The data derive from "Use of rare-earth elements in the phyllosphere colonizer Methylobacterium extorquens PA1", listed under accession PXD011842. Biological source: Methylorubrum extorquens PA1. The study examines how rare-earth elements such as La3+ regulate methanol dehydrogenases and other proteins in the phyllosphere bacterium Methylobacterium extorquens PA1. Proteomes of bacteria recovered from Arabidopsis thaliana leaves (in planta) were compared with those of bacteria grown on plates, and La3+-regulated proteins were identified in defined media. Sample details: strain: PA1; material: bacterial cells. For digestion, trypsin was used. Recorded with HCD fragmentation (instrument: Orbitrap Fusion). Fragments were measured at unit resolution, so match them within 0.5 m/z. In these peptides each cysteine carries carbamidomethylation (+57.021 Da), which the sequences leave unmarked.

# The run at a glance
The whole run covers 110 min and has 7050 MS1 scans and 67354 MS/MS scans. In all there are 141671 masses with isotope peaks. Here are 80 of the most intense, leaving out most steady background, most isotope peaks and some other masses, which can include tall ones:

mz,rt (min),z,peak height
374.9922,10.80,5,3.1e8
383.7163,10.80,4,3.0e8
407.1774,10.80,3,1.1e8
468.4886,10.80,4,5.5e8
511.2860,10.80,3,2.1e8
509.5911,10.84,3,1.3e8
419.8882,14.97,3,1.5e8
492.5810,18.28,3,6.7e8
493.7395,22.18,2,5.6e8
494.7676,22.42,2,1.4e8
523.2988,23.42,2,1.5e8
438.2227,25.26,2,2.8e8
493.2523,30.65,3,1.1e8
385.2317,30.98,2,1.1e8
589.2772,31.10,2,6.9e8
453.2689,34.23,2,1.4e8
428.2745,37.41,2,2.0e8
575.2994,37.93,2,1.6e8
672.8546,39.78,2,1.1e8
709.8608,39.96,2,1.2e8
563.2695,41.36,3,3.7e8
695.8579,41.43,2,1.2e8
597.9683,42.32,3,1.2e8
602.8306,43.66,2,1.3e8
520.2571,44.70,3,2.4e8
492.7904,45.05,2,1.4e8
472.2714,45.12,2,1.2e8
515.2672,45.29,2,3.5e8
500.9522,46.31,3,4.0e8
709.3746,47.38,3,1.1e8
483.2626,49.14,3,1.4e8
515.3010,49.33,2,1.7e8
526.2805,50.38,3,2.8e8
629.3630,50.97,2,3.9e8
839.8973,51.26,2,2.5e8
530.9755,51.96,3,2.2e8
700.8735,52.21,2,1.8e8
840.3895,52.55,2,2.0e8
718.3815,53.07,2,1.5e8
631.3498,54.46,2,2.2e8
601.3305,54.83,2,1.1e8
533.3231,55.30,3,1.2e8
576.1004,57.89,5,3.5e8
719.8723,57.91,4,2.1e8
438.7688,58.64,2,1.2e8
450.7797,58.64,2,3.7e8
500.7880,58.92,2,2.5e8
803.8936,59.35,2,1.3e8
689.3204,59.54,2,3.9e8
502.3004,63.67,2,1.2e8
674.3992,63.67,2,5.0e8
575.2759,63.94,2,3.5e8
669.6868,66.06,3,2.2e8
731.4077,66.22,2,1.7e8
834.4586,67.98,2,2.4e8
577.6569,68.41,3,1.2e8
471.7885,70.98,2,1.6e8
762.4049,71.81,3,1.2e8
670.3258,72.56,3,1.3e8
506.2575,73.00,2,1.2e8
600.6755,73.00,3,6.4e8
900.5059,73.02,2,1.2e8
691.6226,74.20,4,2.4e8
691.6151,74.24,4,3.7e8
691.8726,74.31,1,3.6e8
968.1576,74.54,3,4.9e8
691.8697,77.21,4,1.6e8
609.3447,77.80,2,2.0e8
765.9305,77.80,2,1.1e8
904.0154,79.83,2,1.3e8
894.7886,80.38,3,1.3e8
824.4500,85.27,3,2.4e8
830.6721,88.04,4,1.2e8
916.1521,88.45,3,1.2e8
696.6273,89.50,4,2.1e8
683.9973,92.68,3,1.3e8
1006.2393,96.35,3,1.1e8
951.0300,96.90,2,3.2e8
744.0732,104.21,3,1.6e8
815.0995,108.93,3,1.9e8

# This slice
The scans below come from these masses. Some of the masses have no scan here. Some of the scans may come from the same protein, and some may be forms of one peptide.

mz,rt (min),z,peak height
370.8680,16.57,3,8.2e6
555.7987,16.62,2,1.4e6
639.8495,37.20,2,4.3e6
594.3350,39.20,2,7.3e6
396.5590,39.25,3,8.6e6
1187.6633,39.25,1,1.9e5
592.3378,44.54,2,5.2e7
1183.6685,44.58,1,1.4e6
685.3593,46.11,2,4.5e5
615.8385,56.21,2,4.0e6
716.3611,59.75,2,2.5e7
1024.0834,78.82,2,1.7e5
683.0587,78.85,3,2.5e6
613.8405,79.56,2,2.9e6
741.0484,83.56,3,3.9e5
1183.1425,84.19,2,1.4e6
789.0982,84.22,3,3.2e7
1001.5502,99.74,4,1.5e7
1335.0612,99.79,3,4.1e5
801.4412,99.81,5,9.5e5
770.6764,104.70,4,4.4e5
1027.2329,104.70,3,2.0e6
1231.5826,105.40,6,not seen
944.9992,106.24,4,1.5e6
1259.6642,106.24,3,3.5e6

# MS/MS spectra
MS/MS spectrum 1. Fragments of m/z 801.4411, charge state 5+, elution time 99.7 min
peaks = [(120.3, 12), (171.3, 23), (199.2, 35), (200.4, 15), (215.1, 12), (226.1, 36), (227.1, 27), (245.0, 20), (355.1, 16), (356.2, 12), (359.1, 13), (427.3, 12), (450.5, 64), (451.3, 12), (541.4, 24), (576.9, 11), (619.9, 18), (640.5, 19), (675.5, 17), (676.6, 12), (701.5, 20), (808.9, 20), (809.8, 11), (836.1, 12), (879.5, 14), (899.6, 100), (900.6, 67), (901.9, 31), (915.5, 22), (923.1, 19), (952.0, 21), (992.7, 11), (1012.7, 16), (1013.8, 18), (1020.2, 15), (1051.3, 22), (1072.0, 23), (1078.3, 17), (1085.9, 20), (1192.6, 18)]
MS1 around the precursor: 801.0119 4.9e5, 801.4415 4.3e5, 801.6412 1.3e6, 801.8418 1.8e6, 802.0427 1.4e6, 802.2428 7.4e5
Putative peptide: IIQDQLQVFVNFEEPRKEEAAPLAPQLPFNPALLK [60%]; alternatively another sequence or form [40%]
Annotation:
  541.4 y5
  899.6 y8
  450.5 y8^2
  1012.7 y9
  355.1 b3
  923.1 b24^3
  427.3 y4-NH3
  199.2 a2
  120.3 imm. F
  900.6 y8 iso1

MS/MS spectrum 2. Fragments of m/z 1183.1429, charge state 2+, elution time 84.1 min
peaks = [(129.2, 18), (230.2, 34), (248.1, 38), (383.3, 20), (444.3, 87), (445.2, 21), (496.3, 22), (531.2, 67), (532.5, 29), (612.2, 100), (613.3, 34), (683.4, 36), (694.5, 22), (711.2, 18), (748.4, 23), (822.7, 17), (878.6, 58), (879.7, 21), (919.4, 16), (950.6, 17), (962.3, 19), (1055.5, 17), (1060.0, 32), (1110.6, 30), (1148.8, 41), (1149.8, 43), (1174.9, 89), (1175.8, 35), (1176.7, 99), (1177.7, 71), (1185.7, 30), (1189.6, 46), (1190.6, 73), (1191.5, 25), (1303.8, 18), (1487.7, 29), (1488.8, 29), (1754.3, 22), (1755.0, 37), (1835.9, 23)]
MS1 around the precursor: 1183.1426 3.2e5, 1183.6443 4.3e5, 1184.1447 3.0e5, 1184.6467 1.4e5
Putative peptide: NRPEDAPIGLIPVDALYSPVTK [90%]
Annotation:
  248.1 y2
  444.3 y4
  531.2 y5
  694.5 y6
  878.6 y8
  1189.6 y11
  1754.3 y17
  612.2 b5
  683.4 b6
  950.6 b9
  1176.7 b11
  1487.7 b14
  129.2 y1-H2O
  230.2 y2-H2O
  445.2 y4 iso1
  613.3 b5 iso1
  879.7 y8 iso1
  1177.7 b11 iso1
  1488.8 b14 iso1

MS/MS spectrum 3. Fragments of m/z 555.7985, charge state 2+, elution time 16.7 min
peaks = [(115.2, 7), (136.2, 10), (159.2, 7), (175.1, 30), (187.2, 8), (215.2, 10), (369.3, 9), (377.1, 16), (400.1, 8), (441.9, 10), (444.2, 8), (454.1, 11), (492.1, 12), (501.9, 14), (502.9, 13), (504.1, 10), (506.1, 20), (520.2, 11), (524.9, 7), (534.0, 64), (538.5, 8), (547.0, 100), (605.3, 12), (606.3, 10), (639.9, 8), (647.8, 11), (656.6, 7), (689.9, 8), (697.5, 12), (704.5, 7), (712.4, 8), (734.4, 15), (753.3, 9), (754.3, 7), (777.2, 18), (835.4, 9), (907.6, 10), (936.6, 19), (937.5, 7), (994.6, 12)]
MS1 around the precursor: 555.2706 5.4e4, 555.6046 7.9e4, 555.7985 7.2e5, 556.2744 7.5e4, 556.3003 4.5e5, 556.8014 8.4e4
Putative peptide: VSYRVETTR [99%]
Annotation:
  175.1 y1
  377.1 y3
  187.2 b2
  734.4 b6
  835.4 b7
  936.6 b8
  159.2 a2
  506.1 y4 or b4
  605.3 y5 or b5
  547.0 precursor-H2O^2
  136.2 imm. Y
  937.5 b8 iso1

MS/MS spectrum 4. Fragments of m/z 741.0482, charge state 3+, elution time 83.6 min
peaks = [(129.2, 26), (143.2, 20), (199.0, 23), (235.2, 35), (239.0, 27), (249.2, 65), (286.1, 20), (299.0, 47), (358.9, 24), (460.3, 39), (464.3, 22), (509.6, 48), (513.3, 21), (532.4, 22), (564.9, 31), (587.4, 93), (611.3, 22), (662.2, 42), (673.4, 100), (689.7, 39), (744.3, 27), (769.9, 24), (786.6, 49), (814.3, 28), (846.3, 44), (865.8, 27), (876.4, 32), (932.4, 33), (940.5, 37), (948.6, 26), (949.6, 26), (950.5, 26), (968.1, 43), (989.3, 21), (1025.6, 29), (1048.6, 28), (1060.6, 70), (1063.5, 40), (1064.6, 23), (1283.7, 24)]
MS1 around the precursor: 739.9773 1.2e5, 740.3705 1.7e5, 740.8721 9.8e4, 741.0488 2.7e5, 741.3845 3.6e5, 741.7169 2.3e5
Putative peptide: (+43.01)-SANCLKNDNIVYIGDLIQK [25%]; alternatively another sequence or form [75%]
Annotation:
  673.4 y6
  786.6 y7
  949.6 y8
  1048.6 y9
  239.0 b4^2
  1060.6 b9
  587.4 b10^2
  129.2 y1-H2O
  814.3 b7-NH3
  744.3 y13-H2O^2 or y13-NH3^2

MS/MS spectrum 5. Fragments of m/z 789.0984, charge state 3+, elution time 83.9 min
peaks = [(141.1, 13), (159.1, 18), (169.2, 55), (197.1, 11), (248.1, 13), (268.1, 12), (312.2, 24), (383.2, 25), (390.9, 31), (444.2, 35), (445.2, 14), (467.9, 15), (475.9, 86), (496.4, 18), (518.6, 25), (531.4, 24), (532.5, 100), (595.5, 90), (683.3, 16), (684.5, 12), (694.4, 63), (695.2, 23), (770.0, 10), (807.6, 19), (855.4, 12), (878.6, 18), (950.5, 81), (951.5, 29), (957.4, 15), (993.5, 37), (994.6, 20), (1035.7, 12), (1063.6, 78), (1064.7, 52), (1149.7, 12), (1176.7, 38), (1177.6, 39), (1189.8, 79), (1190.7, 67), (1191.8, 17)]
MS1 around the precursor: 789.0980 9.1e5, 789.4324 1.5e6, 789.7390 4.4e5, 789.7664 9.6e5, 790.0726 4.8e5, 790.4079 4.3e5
Same neutral mass as scan 2, at another charge and at about the same time. Shared peaks include that scan's b9, b11, y2, y4, y5, y6, y8 and y11.
Putative peptide: NRPEDAPIGLIPVDALYSPVTK [99%]
Annotation:
  248.1 y2
  444.2 y4
  531.4 y5
  694.4 y6
  807.6 y7
  878.6 y8
  993.5 y9
  1189.8 y11
  595.5 y11^2
  683.3 b6
  390.9 b7^2
  950.5 b9
  475.9 b9^2
  1063.6 b10
  532.5 b10^2
  1176.7 b11
  1035.7 a10
  445.2 y4 iso1
  695.2 y6 iso1
  951.5 b9 iso1
  994.6 y9 iso1
  1064.7 b10 iso1
  1190.7 y11 iso1

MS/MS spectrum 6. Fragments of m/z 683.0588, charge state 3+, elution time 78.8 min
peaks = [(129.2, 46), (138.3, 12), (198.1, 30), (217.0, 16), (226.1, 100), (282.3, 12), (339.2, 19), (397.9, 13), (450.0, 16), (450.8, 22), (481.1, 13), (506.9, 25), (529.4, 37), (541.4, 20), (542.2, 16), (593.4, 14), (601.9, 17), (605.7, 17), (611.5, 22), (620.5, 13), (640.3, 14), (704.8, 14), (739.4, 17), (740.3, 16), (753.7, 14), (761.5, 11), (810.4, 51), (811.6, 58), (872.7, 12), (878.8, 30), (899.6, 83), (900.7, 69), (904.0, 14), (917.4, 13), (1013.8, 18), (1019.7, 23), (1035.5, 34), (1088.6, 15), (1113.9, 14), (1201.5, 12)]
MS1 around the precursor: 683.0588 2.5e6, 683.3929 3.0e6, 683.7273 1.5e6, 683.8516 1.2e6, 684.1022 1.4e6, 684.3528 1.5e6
Putative peptide: KEEAAPLAPQLPFNPALLK [90%]
Annotation:
  541.4 y5
  899.6 y8
  450.8 y8^2
  506.9 y9^2
  529.4 b5
  739.4 b7
  810.4 b8
  1035.5 b10
  129.2 y1-H2O

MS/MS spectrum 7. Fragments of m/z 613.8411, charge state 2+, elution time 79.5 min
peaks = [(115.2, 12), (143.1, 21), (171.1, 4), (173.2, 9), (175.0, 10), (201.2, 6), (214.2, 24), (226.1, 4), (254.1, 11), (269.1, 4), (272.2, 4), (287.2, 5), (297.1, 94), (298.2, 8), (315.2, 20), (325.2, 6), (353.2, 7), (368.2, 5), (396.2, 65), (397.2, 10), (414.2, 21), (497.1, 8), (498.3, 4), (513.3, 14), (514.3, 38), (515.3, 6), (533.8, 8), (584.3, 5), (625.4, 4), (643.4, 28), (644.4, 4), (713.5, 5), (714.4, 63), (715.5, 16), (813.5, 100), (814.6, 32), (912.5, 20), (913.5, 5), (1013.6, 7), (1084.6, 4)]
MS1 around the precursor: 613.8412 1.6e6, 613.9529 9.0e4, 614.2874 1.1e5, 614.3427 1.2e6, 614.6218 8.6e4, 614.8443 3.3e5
Putative peptide: (+43.01)-VATVVAEPLER [85%]; alternatively another sequence or form [15%]
Annotation:
  175.0 y1
  514.3 y4
  643.4 y5
  714.4 y6
  813.5 y7
  912.5 y8
  1013.6 y9
  1084.6 y10
  143.1 b1
  214.2 b2
  315.2 b3
  414.2 b4
  513.3 b5
  584.3 b6
  713.5 b7
  625.4 y5-H2O
  533.8 y10-H2O^2
  297.1 b3-H2O
  396.2 b4-H2O
  115.2 a1
  397.2 b4-H2O iso1
  515.3 y4 iso1
  644.4 y5 iso1
  715.5 y6 iso1
  814.6 y7 iso1
  913.5 y8 iso1

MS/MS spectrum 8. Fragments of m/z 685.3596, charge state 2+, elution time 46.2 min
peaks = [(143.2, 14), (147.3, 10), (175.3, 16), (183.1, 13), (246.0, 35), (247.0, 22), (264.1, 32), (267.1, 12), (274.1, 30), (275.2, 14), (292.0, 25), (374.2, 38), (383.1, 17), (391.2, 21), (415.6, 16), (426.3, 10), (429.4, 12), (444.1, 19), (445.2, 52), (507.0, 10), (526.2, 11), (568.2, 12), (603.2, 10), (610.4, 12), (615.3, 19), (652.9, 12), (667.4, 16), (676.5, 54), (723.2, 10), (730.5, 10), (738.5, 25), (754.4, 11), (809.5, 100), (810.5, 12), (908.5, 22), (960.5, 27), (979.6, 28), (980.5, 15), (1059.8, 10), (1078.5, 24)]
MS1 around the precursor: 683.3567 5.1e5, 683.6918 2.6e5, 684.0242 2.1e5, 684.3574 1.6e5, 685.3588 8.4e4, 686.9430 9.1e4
Putative peptide: QYVAVAAGGASFTK [99%]
Annotation:
  147.3 y1
  610.4 y6
  667.4 y7
  738.5 y8
  809.5 y9
  908.5 y10
  979.6 y11
  1078.5 y12
  292.0 b2
  391.2 b3
  274.1 b2-H2O
  374.2 b3-NH3
  444.1 b4-H2O
  445.2 b4-NH3
  615.3 b6-NH3
  264.1 a2
  676.5 precursor-H2O^2
  810.5 y9 iso1
  980.5 y11 iso1

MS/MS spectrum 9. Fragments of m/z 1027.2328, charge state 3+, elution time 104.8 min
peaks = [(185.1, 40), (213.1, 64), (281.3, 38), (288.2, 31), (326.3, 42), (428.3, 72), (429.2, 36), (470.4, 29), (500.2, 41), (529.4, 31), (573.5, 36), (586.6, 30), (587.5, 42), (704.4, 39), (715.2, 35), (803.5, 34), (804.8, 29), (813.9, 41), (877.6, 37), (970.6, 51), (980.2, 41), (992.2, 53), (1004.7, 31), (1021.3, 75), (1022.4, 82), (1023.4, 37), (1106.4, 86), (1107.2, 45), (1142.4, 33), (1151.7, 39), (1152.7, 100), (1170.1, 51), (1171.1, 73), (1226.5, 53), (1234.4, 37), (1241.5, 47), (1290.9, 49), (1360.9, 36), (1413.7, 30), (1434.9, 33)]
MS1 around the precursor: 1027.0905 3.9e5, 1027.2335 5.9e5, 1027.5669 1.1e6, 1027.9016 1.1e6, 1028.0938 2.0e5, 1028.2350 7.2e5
Putative peptide: VLLSSLQGAAVTSVQIDGVLHEFSSIPGVR [90%]
Annotation:
  428.3 y4
  715.2 y7
  1241.5 y11
  813.9 y15^2
  877.6 y16^2
  970.6 y18^2
  1106.4 y21^2
  1170.1 y23^2
  1234.4 y24^2
  1290.9 y25^2
  213.1 b2
  326.3 b3
  500.2 b5
  470.4 b10^2
  1226.5 b24^2
  185.1 a2
  804.8 y15-NH3^2 or y15-H2O^2

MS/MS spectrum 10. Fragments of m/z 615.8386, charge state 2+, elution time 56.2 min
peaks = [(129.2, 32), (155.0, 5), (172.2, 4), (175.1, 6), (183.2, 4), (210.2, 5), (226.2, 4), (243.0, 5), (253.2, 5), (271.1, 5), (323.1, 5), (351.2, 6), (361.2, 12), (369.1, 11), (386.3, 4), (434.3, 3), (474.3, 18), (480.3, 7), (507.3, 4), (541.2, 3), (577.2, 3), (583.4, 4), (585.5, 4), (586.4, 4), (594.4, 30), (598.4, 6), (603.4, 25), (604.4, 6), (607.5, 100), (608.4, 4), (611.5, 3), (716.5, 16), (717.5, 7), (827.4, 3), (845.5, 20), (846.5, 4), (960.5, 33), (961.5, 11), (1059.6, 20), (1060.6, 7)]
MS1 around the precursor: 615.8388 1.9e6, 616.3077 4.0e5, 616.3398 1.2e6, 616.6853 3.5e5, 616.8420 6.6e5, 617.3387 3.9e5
Putative peptide: (+43.01)-KVDELELSVR [85%]; alternatively another sequence or form [15%]
Annotation:
  175.1 y1
  361.2 y3
  474.3 y4
  603.4 y5
  716.5 y6
  845.5 y7
  960.5 y8
  1059.6 y9
  172.2 b1
  271.1 b2
  386.3 b3
  827.4 y7-H2O
  253.2 b2-H2O
  369.1 b3-NH3
  611.5 b5-NH3
  243.0 a2
  604.4 y5 iso1
  717.5 y6 iso1
  846.5 y7 iso1
  961.5 y8 iso1
  1060.6 y9 iso1

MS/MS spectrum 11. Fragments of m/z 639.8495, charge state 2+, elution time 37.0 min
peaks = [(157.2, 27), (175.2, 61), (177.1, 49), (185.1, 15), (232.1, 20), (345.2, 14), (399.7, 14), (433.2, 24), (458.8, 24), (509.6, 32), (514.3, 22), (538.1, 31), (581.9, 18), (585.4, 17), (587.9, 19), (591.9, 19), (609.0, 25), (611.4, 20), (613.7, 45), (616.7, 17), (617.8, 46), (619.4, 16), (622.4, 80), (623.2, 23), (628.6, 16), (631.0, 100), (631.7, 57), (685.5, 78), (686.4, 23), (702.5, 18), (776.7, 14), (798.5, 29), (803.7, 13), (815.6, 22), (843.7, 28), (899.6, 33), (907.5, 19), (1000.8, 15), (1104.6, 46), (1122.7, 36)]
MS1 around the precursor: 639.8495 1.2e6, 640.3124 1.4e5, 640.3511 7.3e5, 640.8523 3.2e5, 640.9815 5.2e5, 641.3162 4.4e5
Putative peptide: GFGTTLGNSLRR [99%]
Annotation:
  175.2 y1
  702.5 y6
  815.6 y7
  458.8 y8^2
  509.6 y9^2
  538.1 y10^2
  611.4 y11^2
  1104.6 b11
  157.2 y1-H2O
  514.3 y4-NH3
  798.5 y7-NH3
  345.2 b4-H2O
  177.1 a2
  631.0 precursor-H2O^2

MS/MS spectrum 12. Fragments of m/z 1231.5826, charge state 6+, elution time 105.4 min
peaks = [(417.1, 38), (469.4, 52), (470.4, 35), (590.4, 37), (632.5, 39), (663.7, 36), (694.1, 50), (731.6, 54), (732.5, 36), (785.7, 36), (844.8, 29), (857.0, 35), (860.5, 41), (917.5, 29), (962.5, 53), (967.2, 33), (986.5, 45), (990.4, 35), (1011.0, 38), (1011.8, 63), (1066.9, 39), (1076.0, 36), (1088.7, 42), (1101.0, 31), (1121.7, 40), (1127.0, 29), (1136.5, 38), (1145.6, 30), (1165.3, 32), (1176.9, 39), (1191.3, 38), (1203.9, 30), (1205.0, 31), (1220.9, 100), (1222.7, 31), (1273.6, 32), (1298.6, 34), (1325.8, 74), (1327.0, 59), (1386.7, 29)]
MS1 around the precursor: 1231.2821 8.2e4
Putative peptide: unassigned

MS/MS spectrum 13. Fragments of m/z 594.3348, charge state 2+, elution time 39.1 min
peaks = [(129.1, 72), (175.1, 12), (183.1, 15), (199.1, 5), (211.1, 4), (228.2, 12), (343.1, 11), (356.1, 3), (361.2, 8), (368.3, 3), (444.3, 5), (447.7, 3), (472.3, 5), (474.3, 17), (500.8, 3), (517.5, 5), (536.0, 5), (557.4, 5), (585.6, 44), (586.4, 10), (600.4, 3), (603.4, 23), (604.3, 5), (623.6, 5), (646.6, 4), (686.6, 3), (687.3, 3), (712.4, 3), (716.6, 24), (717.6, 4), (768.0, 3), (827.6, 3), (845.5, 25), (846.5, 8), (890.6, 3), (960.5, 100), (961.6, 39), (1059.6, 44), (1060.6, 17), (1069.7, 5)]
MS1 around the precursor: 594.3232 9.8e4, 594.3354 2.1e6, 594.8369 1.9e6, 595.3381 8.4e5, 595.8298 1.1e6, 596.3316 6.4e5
Against scan 10, the neutral mass is about 43.01 Da lighter. Recurring here: scan 10's y1, y3, y4, y5, y6, y7, y8 and y9. Moved by the same mass: that scan's b2 to 228.2, b3 to 343.1.
Putative peptide: KVDELELSVR [99%]
Annotation:
  175.1 y1
  361.2 y3
  474.3 y4
  603.4 y5
  716.6 y6
  845.5 y7
  960.5 y8
  1059.6 y9
  228.2 b2
  343.1 b3
  472.3 b4
  211.1 b2-NH3
  444.3 a4
  557.4 a5
  585.6 precursor-H2O^2
  604.3 y5 iso1
  717.6 y6 iso1
  846.5 y7 iso1
  961.6 y8 iso1
  1060.6 y9 iso1

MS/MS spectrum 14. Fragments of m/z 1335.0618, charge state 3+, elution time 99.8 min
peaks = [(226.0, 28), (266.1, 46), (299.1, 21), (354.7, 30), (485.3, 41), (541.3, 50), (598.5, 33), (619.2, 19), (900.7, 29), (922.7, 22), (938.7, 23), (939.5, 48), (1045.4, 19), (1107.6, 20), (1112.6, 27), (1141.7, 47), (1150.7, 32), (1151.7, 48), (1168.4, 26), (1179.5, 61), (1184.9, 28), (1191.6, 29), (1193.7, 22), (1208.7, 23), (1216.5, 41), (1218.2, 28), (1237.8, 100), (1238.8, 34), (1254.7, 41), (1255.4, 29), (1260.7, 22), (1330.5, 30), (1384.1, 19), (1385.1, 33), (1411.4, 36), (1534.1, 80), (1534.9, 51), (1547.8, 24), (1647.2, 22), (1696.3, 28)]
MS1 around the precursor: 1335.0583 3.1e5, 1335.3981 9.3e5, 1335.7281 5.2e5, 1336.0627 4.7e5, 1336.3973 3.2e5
Putative peptide: IIQDQLQVFVNFEEPRKEEAAPLAPQLPFNPALLK [90%]
Annotation:
  541.3 y5
  1237.8 y11
  1150.7 y21^2
  1647.2 y29^2
  598.5 b5
  938.7 b8
  1184.9 b10
  1107.6 b18^2
  1384.1 b24^2
  1238.8 y11 iso1

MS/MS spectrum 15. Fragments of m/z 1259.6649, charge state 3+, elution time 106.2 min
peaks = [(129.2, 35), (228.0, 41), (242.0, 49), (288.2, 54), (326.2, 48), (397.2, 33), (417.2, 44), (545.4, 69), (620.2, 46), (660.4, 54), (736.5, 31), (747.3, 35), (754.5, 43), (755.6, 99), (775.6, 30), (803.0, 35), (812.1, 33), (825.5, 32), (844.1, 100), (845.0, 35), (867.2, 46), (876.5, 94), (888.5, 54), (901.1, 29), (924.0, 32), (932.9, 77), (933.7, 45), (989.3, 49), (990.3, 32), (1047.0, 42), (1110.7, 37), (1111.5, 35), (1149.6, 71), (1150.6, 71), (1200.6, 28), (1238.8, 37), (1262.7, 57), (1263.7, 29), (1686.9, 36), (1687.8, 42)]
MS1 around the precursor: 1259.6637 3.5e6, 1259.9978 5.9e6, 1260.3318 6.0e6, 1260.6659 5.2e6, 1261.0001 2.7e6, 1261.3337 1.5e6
Putative peptide: KTGPGLVTAGDIGAVGDIQILNPDLVICTLDDGAEIR [99%]
Annotation:
  288.2 y2
  417.2 y3
  545.4 y5
  660.4 y6
  775.6 y7
  888.5 y8
  1149.6 y10
  1262.7 y11
  1686.9 y15
  844.1 y15^2
  901.1 y16^2
  754.5 b8
  825.5 b9
  1110.7 b12
  1238.8 b14
  620.2 b14^2
  755.6 b17^2
  812.1 b18^2
  876.5 b19^2
  932.9 b20^2
  989.3 b21^2
  736.5 b8-H2O
  803.0 b18-H2O^2
  867.2 b19-H2O^2
  1200.6 b25-NH3^2
  1263.7 y11 iso1
  1687.8 y15 iso1

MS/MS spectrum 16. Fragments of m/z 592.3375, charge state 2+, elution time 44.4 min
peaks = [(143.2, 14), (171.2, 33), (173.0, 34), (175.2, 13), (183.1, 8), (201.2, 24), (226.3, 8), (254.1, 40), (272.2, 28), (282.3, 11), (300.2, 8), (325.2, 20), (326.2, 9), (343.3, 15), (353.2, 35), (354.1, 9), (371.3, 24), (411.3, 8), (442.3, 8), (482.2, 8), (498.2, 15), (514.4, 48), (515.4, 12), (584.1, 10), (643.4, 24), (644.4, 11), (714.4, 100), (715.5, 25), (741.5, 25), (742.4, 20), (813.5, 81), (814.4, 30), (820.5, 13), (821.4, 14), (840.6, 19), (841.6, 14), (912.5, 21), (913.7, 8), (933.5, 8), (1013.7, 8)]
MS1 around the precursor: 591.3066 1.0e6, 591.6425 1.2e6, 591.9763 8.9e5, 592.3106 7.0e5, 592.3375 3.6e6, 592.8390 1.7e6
Compared with scan 7, this peptide measures about 43.01 Da lighter. Recurring here: that scan's y1, y4, y5, y6, y7, y8 and y9. Shifted by that mass: scan 7's b2 to 171.2, b3 to 272.2, b4 to 371.3.
Putative peptide: VATVVAEPLER [99%]
Annotation:
  175.2 y1
  514.4 y4
  643.4 y5
  714.4 y6
  813.5 y7
  912.5 y8
  1013.7 y9
  171.2 b2
  272.2 b3
  371.3 b4
  254.1 b3-H2O
  353.2 b4-H2O
  143.2 a2
  343.3 a4
  442.3 a5
  354.1 b4-H2O iso1
  515.4 y4 iso1
  644.4 y5 iso1
  715.5 y6 iso1
  814.4 y7 iso1
  913.7 y8 iso1

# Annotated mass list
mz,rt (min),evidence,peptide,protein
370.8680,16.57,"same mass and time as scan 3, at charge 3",VSYRVETTR,rpoA
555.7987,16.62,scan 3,VSYRVETTR,rpoA
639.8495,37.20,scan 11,GFGTTLGNSLRR,rpoA
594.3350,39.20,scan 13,KVDELELSVR,rpoA
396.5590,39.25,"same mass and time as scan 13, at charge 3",KVDELELSVR,rpoA
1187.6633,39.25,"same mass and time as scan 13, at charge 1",KVDELELSVR,rpoA
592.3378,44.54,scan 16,VATVVAEPLER,rpoA
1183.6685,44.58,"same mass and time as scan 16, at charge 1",VATVVAEPLER,rpoA
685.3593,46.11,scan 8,QYVAVAAGGASFTK,PQQ-binding-like beta-propeller repeat protein (A0AAX3WEE3)
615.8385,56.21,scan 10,(+43.01)-KVDELELSVR,rpoA
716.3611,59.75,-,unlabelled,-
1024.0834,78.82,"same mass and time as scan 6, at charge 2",KEEAAPLAPQLPFNPALLK,rpoA
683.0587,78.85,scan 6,KEEAAPLAPQLPFNPALLK,rpoA
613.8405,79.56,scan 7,(+43.01)-VATVVAEPLER,rpoA
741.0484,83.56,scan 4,(+43.01)-SANCLKNDNIVYIGDLIQK (only a guess),"rpoA, if the peptide is right"
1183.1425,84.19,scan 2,NRPEDAPIGLIPVDALYSPVTK,rpoA
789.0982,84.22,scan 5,NRPEDAPIGLIPVDALYSPVTK,rpoA
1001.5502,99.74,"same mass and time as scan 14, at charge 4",IIQDQLQVFVNFEEPRKEEAAPLAPQLPFNPALLK,rpoA
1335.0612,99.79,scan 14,IIQDQLQVFVNFEEPRKEEAAPLAPQLPFNPALLK,rpoA
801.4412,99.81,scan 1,IIQDQLQVFVNFEEPRKEEAAPLAPQLPFNPALLK (uncertain),"rpoA, if the peptide is right"
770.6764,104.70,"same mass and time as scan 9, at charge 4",VLLSSLQGAAVTSVQIDGVLHEFSSIPGVR,rpoA
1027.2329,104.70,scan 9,VLLSSLQGAAVTSVQIDGVLHEFSSIPGVR,rpoA
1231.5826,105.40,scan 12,unlabelled,-
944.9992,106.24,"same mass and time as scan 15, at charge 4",KTGPGLVTAGDIGAVGDIQILNPDLVICTLDDGAEIR,rpoA
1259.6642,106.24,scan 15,KTGPGLVTAGDIGAVGDIQILNPDLVICTLDDGAEIR,rpoA

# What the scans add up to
- Scans 2, 3, 5, 6, 7, 9, 10, 11, 13, 14, 15 and 16: 9 peptides of DNA-directed RNA polymerase subunit alpha (rpoA, B7L0S5, Methylorubrum extorquens). These scans cover residues 27-79, 108-144, 161-191 and 223-267 of its 339 residues. Scans 1 and 4 may belong here too.